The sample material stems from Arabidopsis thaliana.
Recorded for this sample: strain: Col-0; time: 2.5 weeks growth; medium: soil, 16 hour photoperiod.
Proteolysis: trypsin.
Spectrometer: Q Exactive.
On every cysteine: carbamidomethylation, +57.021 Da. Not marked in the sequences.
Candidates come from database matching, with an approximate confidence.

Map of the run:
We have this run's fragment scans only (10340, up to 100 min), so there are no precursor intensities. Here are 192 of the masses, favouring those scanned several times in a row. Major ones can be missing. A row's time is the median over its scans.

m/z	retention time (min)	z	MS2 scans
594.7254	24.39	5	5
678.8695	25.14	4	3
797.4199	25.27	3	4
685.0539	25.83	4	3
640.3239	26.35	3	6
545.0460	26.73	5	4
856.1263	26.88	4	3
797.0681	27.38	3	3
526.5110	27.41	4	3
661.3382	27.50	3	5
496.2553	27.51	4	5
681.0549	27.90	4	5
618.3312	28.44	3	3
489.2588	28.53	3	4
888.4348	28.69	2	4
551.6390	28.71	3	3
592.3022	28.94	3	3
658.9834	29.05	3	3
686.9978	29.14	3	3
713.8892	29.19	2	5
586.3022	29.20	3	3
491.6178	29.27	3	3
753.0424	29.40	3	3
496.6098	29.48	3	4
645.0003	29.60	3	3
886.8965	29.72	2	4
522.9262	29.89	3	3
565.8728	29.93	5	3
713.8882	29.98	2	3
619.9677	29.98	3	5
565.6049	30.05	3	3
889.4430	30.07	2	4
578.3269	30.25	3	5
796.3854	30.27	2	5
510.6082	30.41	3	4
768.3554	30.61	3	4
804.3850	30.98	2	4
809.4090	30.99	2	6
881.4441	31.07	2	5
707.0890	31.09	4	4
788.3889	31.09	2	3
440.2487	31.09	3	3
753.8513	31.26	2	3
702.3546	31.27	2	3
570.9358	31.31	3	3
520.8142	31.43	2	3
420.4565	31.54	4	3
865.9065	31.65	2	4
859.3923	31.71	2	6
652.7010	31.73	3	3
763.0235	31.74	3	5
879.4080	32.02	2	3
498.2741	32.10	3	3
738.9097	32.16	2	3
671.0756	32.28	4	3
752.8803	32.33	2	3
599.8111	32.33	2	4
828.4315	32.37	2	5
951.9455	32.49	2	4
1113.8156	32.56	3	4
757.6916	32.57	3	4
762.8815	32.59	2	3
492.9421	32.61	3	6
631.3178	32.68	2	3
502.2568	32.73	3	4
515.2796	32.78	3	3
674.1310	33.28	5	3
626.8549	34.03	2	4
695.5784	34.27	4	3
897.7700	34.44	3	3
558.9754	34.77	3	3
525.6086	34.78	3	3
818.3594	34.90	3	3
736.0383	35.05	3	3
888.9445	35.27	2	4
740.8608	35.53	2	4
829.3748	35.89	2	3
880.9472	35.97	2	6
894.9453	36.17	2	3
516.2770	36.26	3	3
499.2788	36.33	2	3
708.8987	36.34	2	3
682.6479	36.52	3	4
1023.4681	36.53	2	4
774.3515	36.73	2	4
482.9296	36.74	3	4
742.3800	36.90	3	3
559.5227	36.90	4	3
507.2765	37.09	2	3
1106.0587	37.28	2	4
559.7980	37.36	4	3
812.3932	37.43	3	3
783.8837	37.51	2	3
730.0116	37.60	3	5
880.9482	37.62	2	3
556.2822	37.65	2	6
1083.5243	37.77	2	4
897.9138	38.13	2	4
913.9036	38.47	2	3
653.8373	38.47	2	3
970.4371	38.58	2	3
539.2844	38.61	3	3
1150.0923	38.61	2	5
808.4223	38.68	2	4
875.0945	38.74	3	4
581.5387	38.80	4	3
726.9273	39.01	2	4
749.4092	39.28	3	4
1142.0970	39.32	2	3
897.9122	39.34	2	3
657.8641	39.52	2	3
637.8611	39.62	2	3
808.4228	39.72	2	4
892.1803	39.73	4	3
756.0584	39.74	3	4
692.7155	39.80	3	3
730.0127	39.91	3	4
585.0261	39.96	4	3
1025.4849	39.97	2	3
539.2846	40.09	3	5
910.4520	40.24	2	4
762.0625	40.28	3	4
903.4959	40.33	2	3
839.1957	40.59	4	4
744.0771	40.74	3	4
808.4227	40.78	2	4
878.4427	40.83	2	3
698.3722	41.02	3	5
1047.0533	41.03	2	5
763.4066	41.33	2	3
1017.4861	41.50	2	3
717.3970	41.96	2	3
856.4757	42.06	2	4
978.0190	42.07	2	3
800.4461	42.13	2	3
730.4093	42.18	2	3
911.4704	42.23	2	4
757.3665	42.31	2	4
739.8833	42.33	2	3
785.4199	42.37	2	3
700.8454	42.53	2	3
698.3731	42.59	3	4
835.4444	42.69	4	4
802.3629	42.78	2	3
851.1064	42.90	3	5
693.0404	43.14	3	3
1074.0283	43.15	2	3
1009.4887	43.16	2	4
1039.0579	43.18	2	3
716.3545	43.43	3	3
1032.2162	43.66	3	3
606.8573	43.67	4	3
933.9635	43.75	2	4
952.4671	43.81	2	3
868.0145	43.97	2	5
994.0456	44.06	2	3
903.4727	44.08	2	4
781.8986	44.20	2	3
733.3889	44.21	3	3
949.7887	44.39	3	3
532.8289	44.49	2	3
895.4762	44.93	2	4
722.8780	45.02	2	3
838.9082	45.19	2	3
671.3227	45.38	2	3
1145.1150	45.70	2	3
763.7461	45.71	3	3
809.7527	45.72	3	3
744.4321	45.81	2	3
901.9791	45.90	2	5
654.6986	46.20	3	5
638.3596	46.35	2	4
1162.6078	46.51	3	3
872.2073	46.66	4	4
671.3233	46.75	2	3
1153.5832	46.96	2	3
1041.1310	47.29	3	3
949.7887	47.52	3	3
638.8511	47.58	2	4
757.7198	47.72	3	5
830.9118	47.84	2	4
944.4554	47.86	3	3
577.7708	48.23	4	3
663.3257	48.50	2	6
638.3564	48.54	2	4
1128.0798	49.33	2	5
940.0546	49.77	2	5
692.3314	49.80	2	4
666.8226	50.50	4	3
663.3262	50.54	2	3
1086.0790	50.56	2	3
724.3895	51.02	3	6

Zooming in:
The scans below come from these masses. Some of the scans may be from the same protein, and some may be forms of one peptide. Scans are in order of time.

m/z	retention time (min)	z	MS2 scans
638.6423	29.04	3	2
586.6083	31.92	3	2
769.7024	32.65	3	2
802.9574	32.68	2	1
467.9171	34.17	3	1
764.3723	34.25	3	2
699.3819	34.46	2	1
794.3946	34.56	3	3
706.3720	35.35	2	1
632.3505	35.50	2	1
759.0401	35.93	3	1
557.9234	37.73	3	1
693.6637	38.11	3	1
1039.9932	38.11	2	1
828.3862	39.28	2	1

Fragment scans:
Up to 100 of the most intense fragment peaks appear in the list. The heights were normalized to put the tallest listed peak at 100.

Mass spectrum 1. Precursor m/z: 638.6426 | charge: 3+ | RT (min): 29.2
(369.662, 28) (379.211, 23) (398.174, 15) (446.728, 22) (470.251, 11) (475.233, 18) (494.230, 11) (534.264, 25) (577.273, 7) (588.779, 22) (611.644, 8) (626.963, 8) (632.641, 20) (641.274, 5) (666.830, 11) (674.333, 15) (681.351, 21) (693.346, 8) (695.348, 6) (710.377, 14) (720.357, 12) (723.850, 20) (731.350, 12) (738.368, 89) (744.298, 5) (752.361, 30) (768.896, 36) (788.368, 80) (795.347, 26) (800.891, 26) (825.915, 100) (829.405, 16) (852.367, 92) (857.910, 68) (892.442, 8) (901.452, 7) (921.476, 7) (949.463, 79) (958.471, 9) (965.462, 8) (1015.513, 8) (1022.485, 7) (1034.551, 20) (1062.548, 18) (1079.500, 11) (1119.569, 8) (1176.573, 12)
Interpretation: RAQGGPGGGPGGLGGPM(ox)DFGR (0.99)
Matched peaks: {"379.211": "y3", "494.230": "y4", "641.274": "y5", "369.662": "y6^2", "795.347": "y7", "398.174": "y7^2", "852.367": "y8", "965.462": "y9", "1022.485": "y10", "1079.500": "y11", "588.779": "y12^2", "470.251": "b5", "681.351": "b8", "738.368": "b9", "892.442": "b11", "446.728": "b11^2", "949.463": "b12", "475.233": "b12^2", "1062.548": "b13", "1119.569": "b14", "1176.573": "b15", "577.273": "y5-CH4SO", "731.350": "y7-CH4SO", "788.368": "y8-CH4SO", "901.452": "y9-CH4SO", "958.471": "y10-CH4SO", "720.357": "b9-H2O", "1034.551": "a13", "632.641": "p-H2O^3"}

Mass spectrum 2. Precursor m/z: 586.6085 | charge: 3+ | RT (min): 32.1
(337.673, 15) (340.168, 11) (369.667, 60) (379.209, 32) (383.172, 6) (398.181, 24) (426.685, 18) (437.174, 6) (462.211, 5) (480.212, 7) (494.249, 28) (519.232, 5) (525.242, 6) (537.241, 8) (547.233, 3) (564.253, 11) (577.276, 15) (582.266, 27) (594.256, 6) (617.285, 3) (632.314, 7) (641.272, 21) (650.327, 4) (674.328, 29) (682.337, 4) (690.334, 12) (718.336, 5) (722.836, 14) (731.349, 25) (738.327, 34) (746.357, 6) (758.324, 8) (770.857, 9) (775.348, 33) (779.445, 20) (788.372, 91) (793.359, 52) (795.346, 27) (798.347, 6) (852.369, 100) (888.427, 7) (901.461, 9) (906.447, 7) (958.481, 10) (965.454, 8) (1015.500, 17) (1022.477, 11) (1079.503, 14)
Relative to scan 1, the neutral mass is about 156.10 Da lighter. The peaks in common include scan 1's y5, y6^2, y7, y7^2, y8, y9, y10 and y11. Shifted by that mass: that scan's b8 to 525.242 (b7 here), b9 to 582.266 (b8 here), b12 to 793.359 (b11 here), b13 to 906.447 (b12 here).
Interpretation: AQGGPGGGPGGLGGPM(ox)DFGR (0.99)
Matched peaks: {"379.209": "y3", "641.272": "y5", "738.327": "y6", "369.667": "y6^2", "795.346": "y7", "398.181": "y7^2", "852.369": "y8", "426.685": "y8^2", "965.454": "y9", "1022.477": "y10", "1079.503": "y11", "617.285": "y13^2", "722.836": "y16^2", "525.242": "b7", "582.266": "b8", "793.359": "b11", "906.447": "b12", "577.276": "y5-CH4SO", "674.328": "y6-CH4SO", "731.349": "y7-CH4SO", "788.372": "y8-CH4SO", "901.461": "y9-CH4SO", "958.481": "y10-CH4SO", "1015.500": "y11-CH4SO", "770.857": "y18-H2O^2", "564.253": "b8-H2O", "718.336": "b10-H2O", "775.348": "b11-H2O", "888.427": "b12-H2O"}

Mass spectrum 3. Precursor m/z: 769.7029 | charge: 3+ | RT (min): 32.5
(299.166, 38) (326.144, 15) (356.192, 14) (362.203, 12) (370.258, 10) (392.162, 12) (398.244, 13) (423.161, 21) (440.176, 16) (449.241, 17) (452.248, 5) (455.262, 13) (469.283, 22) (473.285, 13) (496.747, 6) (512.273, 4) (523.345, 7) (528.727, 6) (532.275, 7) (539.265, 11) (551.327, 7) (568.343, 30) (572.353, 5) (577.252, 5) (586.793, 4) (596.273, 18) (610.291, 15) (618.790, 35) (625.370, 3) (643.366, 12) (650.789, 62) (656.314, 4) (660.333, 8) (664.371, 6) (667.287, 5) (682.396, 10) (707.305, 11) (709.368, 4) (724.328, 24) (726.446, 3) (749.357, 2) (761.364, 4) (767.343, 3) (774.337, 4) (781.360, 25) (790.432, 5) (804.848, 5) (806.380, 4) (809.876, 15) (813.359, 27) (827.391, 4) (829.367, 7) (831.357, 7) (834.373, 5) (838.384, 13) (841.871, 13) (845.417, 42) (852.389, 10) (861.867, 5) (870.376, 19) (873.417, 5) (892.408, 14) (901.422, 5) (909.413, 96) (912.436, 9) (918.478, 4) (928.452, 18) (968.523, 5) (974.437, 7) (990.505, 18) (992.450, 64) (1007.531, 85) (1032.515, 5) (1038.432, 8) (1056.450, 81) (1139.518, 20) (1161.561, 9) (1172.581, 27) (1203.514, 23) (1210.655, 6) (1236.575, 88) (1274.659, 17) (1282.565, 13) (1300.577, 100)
Interpretation: IGQVAVGGPGGNPFM(ox)GQQM(ox)SSQK (0.99)
Matched peaks: {"362.203": "y3", "449.241": "y4", "596.273": "y5", "724.328": "y6", "852.389": "y7", "909.413": "y8", "1056.450": "y9", "528.727": "y9^2", "1203.514": "y10", "1300.577": "y11", "650.789": "y11^2", "813.359": "y15^2", "841.871": "y16^2", "870.376": "y17^2", "398.244": "b4", "469.283": "b5", "568.343": "b6", "625.370": "b7", "682.396": "b8", "1007.531": "b12", "532.275": "y5-CH4SO", "660.333": "y6-CH4SO", "707.305": "y6-NH3", "834.373": "y7-H2O", "845.417": "y8-CH4SO", "992.450": "y9-CH4SO", "1038.432": "y9-H2O", "1139.518": "y10-CH4SO", "1236.575": "y11-CH4SO", "1282.565": "y11-H2O", "618.790": "y11-CH4SO^2", "781.360": "y15-CH4SO^2", "804.848": "y15-NH3^2", "809.876": "y16-CH4SO^2", "838.384": "y17-CH4SO^2", "861.867": "y17-NH3^2", "452.248": "b5-NH3", "551.327": "b6-NH3", "664.371": "b8-H2O", "990.505": "b12-NH3", "356.192": "GQVA internal", "392.162": "PFM(ox) internal"}

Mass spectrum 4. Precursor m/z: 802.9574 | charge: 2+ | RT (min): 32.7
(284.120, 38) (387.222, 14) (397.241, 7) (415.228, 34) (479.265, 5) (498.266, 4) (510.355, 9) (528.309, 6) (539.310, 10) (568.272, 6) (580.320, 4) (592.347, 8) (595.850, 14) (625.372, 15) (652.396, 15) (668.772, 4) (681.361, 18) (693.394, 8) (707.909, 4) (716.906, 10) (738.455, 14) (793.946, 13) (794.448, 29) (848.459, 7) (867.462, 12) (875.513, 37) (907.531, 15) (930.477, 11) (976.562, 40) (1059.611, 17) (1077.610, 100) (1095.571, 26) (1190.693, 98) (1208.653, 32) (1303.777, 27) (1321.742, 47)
Interpretation: ATEIITTHIDILHK (0.99)
Matched peaks: {"625.372": "y5", "738.455": "y6", "875.513": "y7", "976.562": "y8", "1077.610": "y9", "539.310": "y9^2", "1190.693": "y10", "595.850": "y10^2", "1303.777": "y11", "652.396": "y11^2", "528.309": "b5", "867.462": "b8", "1095.571": "b10", "1208.653": "b11", "1321.742": "b12", "707.909": "y12-H2O^2", "793.946": "p-H2O^2", "794.448": "p-NH3^2", "479.265": "HIDI internal"}

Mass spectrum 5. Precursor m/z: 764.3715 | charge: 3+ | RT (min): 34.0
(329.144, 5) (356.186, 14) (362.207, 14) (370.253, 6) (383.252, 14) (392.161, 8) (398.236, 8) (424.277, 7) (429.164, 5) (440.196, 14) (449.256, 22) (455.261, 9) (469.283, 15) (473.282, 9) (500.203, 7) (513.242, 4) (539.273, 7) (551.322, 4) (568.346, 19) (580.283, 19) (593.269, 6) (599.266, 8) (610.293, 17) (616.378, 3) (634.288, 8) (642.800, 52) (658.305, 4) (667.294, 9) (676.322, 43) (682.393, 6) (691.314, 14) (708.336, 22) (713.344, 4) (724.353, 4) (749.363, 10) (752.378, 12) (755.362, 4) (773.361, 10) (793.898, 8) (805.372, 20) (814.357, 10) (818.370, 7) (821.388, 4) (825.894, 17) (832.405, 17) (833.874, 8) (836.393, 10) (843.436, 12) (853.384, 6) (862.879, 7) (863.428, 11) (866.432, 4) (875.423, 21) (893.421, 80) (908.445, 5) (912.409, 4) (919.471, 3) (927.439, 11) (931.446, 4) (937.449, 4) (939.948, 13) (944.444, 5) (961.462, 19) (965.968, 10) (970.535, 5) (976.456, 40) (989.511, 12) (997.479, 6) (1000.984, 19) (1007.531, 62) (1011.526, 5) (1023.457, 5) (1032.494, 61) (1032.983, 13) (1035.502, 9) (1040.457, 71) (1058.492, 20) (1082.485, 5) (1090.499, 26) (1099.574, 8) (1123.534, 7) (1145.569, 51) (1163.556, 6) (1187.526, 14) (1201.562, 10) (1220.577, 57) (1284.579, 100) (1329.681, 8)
Compared with scan 3, the neutral mass is about 15.99 Da lighter. The peaks in common include that scan's b4, b5, b6, b8, b12 and y3. Shifted by that mass: scan 3's y5 to 580.283, y6 to 708.336, y7 to 836.393, y8 to 893.421, y9 to 1040.457.
Interpretation: IGQVAVGGPGGNPFM(ox)GQQMSSQK (0.99)
Matched peaks: {"362.207": "y3", "580.283": "y5", "708.336": "y6", "836.393": "y7", "893.421": "y8", "1040.457": "y9", "1187.526": "y10", "1284.579": "y11", "642.800": "y11^2", "805.372": "y15^2", "833.874": "y16^2", "398.236": "b4", "469.283": "b5", "568.346": "b6", "682.393": "b8", "1007.531": "b12", "691.314": "y6-NH3", "818.370": "y7-H2O", "875.423": "y8-H2O", "976.456": "y9-CH4SO", "1123.534": "y10-CH4SO", "1220.577": "y11-CH4SO", "634.288": "y11-NH3^2", "773.361": "y15-CH4SO^2", "853.384": "y17-H2O^2", "551.322": "b6-NH3", "989.511": "b12-H2O"}

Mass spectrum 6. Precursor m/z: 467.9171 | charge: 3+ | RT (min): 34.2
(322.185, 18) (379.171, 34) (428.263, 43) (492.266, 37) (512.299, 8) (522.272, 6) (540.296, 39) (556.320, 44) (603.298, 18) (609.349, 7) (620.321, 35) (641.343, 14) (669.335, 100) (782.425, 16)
Interpretation: HAIFAEIQLGM(ox)R (0.99)
Matched peaks: {"379.171": "y3", "492.266": "y4", "620.321": "y5", "322.185": "b3", "540.296": "b5", "669.335": "b6", "782.425": "b7", "428.263": "y4-CH4SO", "556.320": "y5-CH4SO", "603.298": "y5-NH3", "522.272": "b5-H2O", "512.299": "a5", "641.343": "a6"}

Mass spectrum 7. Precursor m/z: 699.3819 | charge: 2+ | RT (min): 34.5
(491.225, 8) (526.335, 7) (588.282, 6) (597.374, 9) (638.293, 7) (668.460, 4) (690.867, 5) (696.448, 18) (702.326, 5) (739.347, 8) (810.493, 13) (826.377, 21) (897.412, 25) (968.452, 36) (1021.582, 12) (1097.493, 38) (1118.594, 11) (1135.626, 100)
Interpretation: KIGQVAVGGPGGNPF (0.99)
Matched peaks: {"491.225": "y5", "588.282": "y6", "702.326": "y8", "526.335": "b5", "597.374": "b6", "696.448": "b7", "810.493": "b9", "1021.582": "b12", "1135.626": "b13", "1118.594": "b13-NH3", "690.867": "p-NH3^2"}

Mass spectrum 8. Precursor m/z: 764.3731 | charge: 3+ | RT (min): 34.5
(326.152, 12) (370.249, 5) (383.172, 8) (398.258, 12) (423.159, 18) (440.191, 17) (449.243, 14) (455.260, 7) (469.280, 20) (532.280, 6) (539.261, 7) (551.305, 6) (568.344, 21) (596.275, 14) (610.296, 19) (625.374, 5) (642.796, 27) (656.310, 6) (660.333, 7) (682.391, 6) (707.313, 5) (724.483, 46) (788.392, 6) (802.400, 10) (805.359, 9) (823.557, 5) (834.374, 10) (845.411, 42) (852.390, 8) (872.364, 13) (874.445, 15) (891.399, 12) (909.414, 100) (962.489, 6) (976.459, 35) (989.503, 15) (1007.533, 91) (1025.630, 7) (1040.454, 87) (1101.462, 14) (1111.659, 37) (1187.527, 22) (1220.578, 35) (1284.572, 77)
The same precursor as scan 5 and at about the same time. A modification may sit on another residue here, which would move the fragments between the two sites. Shared peaks include scan 5's b6, b8, b12, y9, y10, y11, y11^2 and y15^2.
Interpretation: IGQVAVGGPGGNPFMGQQM(ox)SSQK (0.99)
Matched peaks: {"449.243": "y4", "596.275": "y5", "852.390": "y7", "909.414": "y8", "1040.454": "y9", "1187.527": "y10", "1284.572": "y11", "642.796": "y11^2", "805.359": "y15^2", "469.280": "b5", "568.344": "b6", "625.374": "b7", "682.391": "b8", "1007.533": "b12", "660.333": "y6-CH4SO", "707.313": "y6-NH3", "788.392": "y7-CH4SO", "834.374": "y7-H2O", "845.411": "y8-CH4SO", "891.399": "y8-H2O", "976.459": "y9-CH4SO", "1220.578": "y11-CH4SO"}

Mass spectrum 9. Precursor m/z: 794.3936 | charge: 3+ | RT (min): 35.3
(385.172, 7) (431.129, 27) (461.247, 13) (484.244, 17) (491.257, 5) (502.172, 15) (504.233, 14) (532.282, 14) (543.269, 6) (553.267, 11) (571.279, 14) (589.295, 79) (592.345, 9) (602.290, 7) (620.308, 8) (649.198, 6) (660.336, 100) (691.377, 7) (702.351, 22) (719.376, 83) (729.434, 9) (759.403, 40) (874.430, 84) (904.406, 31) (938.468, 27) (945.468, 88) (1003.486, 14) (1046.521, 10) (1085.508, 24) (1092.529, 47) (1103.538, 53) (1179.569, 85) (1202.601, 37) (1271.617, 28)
Interpretation: SKFQEVPETGVSFADVAGADQAK (0.99)
Matched peaks: {"532.282": "y5", "589.295": "y6", "660.336": "y7", "759.403": "y8", "874.430": "y9", "1092.529": "y11", "1179.569": "y12", "491.257": "b4", "620.308": "b5", "719.376": "b6", "945.468": "b8", "1046.521": "b9", "1103.538": "b10", "1202.601": "b11", "571.279": "y6-H2O", "602.290": "b5-H2O", "702.351": "b6-NH3", "543.269": "b10-H2O^2", "1271.617": "b12-H2O", "691.377": "a6", "385.172": "PETG internal", "484.244": "PETGV internal"}

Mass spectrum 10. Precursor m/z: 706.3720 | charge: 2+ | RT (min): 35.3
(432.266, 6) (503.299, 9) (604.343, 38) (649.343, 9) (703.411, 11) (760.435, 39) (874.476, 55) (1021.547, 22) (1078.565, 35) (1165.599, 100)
Interpretation: VFSGFNGVTASVAR (0.99)
Matched peaks: {"503.299": "y5", "604.343": "y6", "703.411": "y7", "760.435": "y8", "874.476": "y9", "1021.547": "y10", "1078.565": "y11", "1165.599": "y12"}

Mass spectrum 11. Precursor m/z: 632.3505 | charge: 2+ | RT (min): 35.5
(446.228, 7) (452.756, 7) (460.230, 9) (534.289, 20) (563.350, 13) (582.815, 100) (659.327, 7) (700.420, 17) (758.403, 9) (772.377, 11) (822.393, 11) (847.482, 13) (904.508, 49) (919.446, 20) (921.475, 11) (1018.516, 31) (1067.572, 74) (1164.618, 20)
Interpretation: VPYGFHGLFVK (0.99)
Matched peaks: {"563.350": "y5", "700.420": "y6", "847.482": "y7", "904.508": "y8", "452.756": "y8^2", "1067.572": "y9", "534.289": "y9^2", "1164.618": "y10", "582.815": "y10^2", "1018.516": "b9"}

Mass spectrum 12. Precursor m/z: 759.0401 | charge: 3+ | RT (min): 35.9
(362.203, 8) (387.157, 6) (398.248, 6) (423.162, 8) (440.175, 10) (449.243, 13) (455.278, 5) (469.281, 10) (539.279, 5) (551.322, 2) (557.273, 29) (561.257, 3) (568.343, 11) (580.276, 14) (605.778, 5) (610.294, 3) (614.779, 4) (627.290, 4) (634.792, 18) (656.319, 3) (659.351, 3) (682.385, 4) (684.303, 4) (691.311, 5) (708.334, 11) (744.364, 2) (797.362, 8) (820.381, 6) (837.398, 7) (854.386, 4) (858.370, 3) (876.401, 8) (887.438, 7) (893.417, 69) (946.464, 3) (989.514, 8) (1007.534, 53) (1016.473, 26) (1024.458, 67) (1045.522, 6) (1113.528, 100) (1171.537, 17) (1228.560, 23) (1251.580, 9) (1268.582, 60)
Relative to scan 5, the neutral mass is about 15.99 Da lighter. Shared peaks include scan 5's b5, b6, b8, b12, y3, y5, y6 and y8. Moved by the same mass, divided by the ion's charge: scan 5's y9 to 1024.458, y10 to 1171.537, y11 to 1268.582, y11^2 to 634.792, y15^2 to 797.362.
Interpretation: IGQVAVGGPGGNPFMGQQMSSQK (0.99)
Matched peaks: {"362.203": "y3", "449.243": "y4", "580.276": "y5", "708.334": "y6", "893.417": "y8", "1024.458": "y9", "1171.537": "y10", "1268.582": "y11", "634.792": "y11^2", "797.362": "y15^2", "854.386": "y17^2", "398.248": "b4", "469.281": "b5", "568.343": "b6", "682.385": "b8", "1007.534": "b12", "691.311": "y6-NH3", "876.401": "y8-NH3", "551.322": "b6-NH3", "989.514": "b12-H2O"}

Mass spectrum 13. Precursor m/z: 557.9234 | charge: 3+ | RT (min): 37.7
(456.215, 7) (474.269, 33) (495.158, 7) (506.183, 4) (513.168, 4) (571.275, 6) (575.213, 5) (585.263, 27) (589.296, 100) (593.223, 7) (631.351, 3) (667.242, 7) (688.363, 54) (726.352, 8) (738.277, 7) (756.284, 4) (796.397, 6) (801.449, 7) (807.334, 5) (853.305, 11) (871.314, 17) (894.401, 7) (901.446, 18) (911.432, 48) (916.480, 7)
Interpretation: DYSM(ox)ATADIVDAEVR (0.90)
Matched peaks: {"474.269": "y4", "589.296": "y5", "688.363": "y6", "801.449": "y7", "916.480": "y8", "513.168": "b4", "756.284": "b7", "871.314": "b8", "495.158": "b4-H2O", "667.242": "b6-H2O", "738.277": "b7-H2O", "853.305": "b8-H2O"}

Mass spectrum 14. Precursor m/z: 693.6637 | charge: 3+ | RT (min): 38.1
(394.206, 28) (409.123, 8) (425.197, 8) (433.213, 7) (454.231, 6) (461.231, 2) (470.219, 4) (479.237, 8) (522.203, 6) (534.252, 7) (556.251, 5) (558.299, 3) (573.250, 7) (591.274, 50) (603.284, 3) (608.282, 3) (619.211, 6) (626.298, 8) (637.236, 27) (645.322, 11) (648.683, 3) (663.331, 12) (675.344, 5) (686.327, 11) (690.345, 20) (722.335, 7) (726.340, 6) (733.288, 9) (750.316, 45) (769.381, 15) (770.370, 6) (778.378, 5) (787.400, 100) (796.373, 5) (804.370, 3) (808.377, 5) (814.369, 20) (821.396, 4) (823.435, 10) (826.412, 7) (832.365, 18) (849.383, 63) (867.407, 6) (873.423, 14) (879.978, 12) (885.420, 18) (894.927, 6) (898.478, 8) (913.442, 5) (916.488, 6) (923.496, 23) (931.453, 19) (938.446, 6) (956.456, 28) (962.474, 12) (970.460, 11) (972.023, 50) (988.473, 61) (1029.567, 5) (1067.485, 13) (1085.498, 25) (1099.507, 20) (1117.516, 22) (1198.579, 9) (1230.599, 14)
Interpretation: M(ox)NM(ox)LDLVLEGGSPVGTDNGK (0.99)
Matched peaks: {"534.252": "y5", "591.274": "y6", "690.345": "y7", "787.400": "y8", "394.206": "y8^2", "931.453": "y10", "988.473": "y11", "1117.516": "y12", "1230.599": "y13", "409.123": "b3", "522.203": "b4", "637.236": "b5", "750.316": "b6", "849.383": "b7", "962.474": "b8", "769.381": "y8-H2O", "770.370": "y8-NH3", "913.442": "y10-H2O", "970.460": "y11-H2O", "1099.507": "y12-H2O", "733.288": "b6-NH3", "832.365": "b7-NH3", "898.478": "b8-CH4SO", "821.396": "a7"}

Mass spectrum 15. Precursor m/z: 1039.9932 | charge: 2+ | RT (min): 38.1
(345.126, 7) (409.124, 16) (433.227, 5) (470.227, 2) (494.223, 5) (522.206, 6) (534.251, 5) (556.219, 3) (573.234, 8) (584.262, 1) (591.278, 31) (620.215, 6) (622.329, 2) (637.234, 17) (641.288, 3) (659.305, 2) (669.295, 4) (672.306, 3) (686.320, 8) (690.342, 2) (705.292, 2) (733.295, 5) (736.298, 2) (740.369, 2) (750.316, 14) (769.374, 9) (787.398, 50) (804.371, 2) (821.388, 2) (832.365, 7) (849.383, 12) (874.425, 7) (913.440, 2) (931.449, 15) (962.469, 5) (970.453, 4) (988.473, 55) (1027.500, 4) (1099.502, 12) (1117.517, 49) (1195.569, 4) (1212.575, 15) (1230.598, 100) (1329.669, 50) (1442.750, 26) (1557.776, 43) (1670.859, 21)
The same neutral mass as scan 14, in a different charge state and at about the same time. The peaks in common include that scan's y5, y6, y7, y8, y10, y11, y12 and y13.
Interpretation: M(ox)NM(ox)LDLVLEGGSPVGTDNGK (0.99)
Matched peaks: {"534.251": "y5", "591.278": "y6", "690.342": "y7", "787.398": "y8", "874.425": "y9", "931.449": "y10", "988.473": "y11", "1117.517": "y12", "1230.598": "y13", "1329.669": "y14", "1442.750": "y15", "1557.776": "y16", "1670.859": "y17", "409.124": "b3", "522.206": "b4", "637.234": "b5", "750.316": "b6", "849.383": "b7", "962.469": "b8", "769.374": "y8-H2O", "913.440": "y10-H2O", "970.453": "y11-H2O", "1099.502": "y12-H2O", "1212.575": "y13-H2O", "345.126": "b3-CH4SO", "573.234": "b5-CH4SO", "686.320": "b6-CH4SO", "733.295": "b6-NH3", "832.365": "b7-NH3", "821.388": "a7", "470.227": "PVGTD internal"}

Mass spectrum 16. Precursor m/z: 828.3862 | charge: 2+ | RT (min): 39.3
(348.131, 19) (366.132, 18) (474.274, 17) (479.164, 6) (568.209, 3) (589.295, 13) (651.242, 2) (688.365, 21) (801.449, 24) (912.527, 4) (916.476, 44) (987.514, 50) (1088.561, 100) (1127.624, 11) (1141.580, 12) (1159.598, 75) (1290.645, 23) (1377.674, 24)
Relative to scan 13, this peptide measures about 15.99 Da lighter. Shared peaks include scan 13's y5, y6, y7 and y8.
Interpretation: DYSMATADIVDAEVR (0.99)
Matched peaks: {"589.295": "y5", "688.365": "y6", "801.449": "y7", "916.476": "y8", "987.514": "y9", "1088.561": "y10", "1159.598": "y11", "1290.645": "y12", "1377.674": "y13", "366.132": "b3", "568.209": "b5", "1141.580": "y11-H2O", "479.164": "b4-H2O", "651.242": "b6-H2O"}

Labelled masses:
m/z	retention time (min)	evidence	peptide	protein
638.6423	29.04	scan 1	RAQGGPGGGPGGLGGPM(ox)DFGR	FTSH1
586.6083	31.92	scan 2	AQGGPGGGPGGLGGPM(ox)DFGR	FTSH1
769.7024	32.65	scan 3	IGQVAVGGPGGNPFM(ox)GQQM(ox)SSQK	FTSH1
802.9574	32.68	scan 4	ATEIITTHIDILHK	FTSH1
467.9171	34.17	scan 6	HAIFAEIQLGM(ox)R	CCD4
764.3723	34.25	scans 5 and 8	IGQVAVGGPGGNPFM(ox)GQQMSSQK	FTSH1
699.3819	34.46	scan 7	KIGQVAVGGPGGNPF	FTSH1
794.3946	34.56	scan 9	SKFQEVPETGVSFADVAGADQAK	FTSH1
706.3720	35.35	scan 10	VFSGFNGVTASVAR	CCD4
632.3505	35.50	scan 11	VPYGFHGLFVK	CCD4
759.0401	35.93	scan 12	IGQVAVGGPGGNPFMGQQMSSQK	FTSH1
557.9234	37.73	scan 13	DYSM(ox)ATADIVDAEVR	FTSH1
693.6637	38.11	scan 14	M(ox)NM(ox)LDLVLEGGSPVGTDNGK	CCD4
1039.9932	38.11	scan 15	M(ox)NM(ox)LDLVLEGGSPVGTDNGK	CCD4
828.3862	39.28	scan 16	DYSMATADIVDAEVR	FTSH1

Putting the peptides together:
- Scans 1, 2, 3, 4, 5, 7, 8, 9, 12, 13 and 16: 7 peptides of ATP-dependent zinc metalloprotease FTSH 1, chloroplastic (FTSH1, Q39102). These scans cover residues 226-246, 249-271, 625-663 and 673-686 of its 716 residues.
- Scans 6, 10, 11, 14 and 15: 4 peptides of Probable carotenoid cleavage dioxygenase 4, chloroplastic (CCD4, O49675). These scans cover residues 202-215, 344-375 and 578-588 of its 595 residues.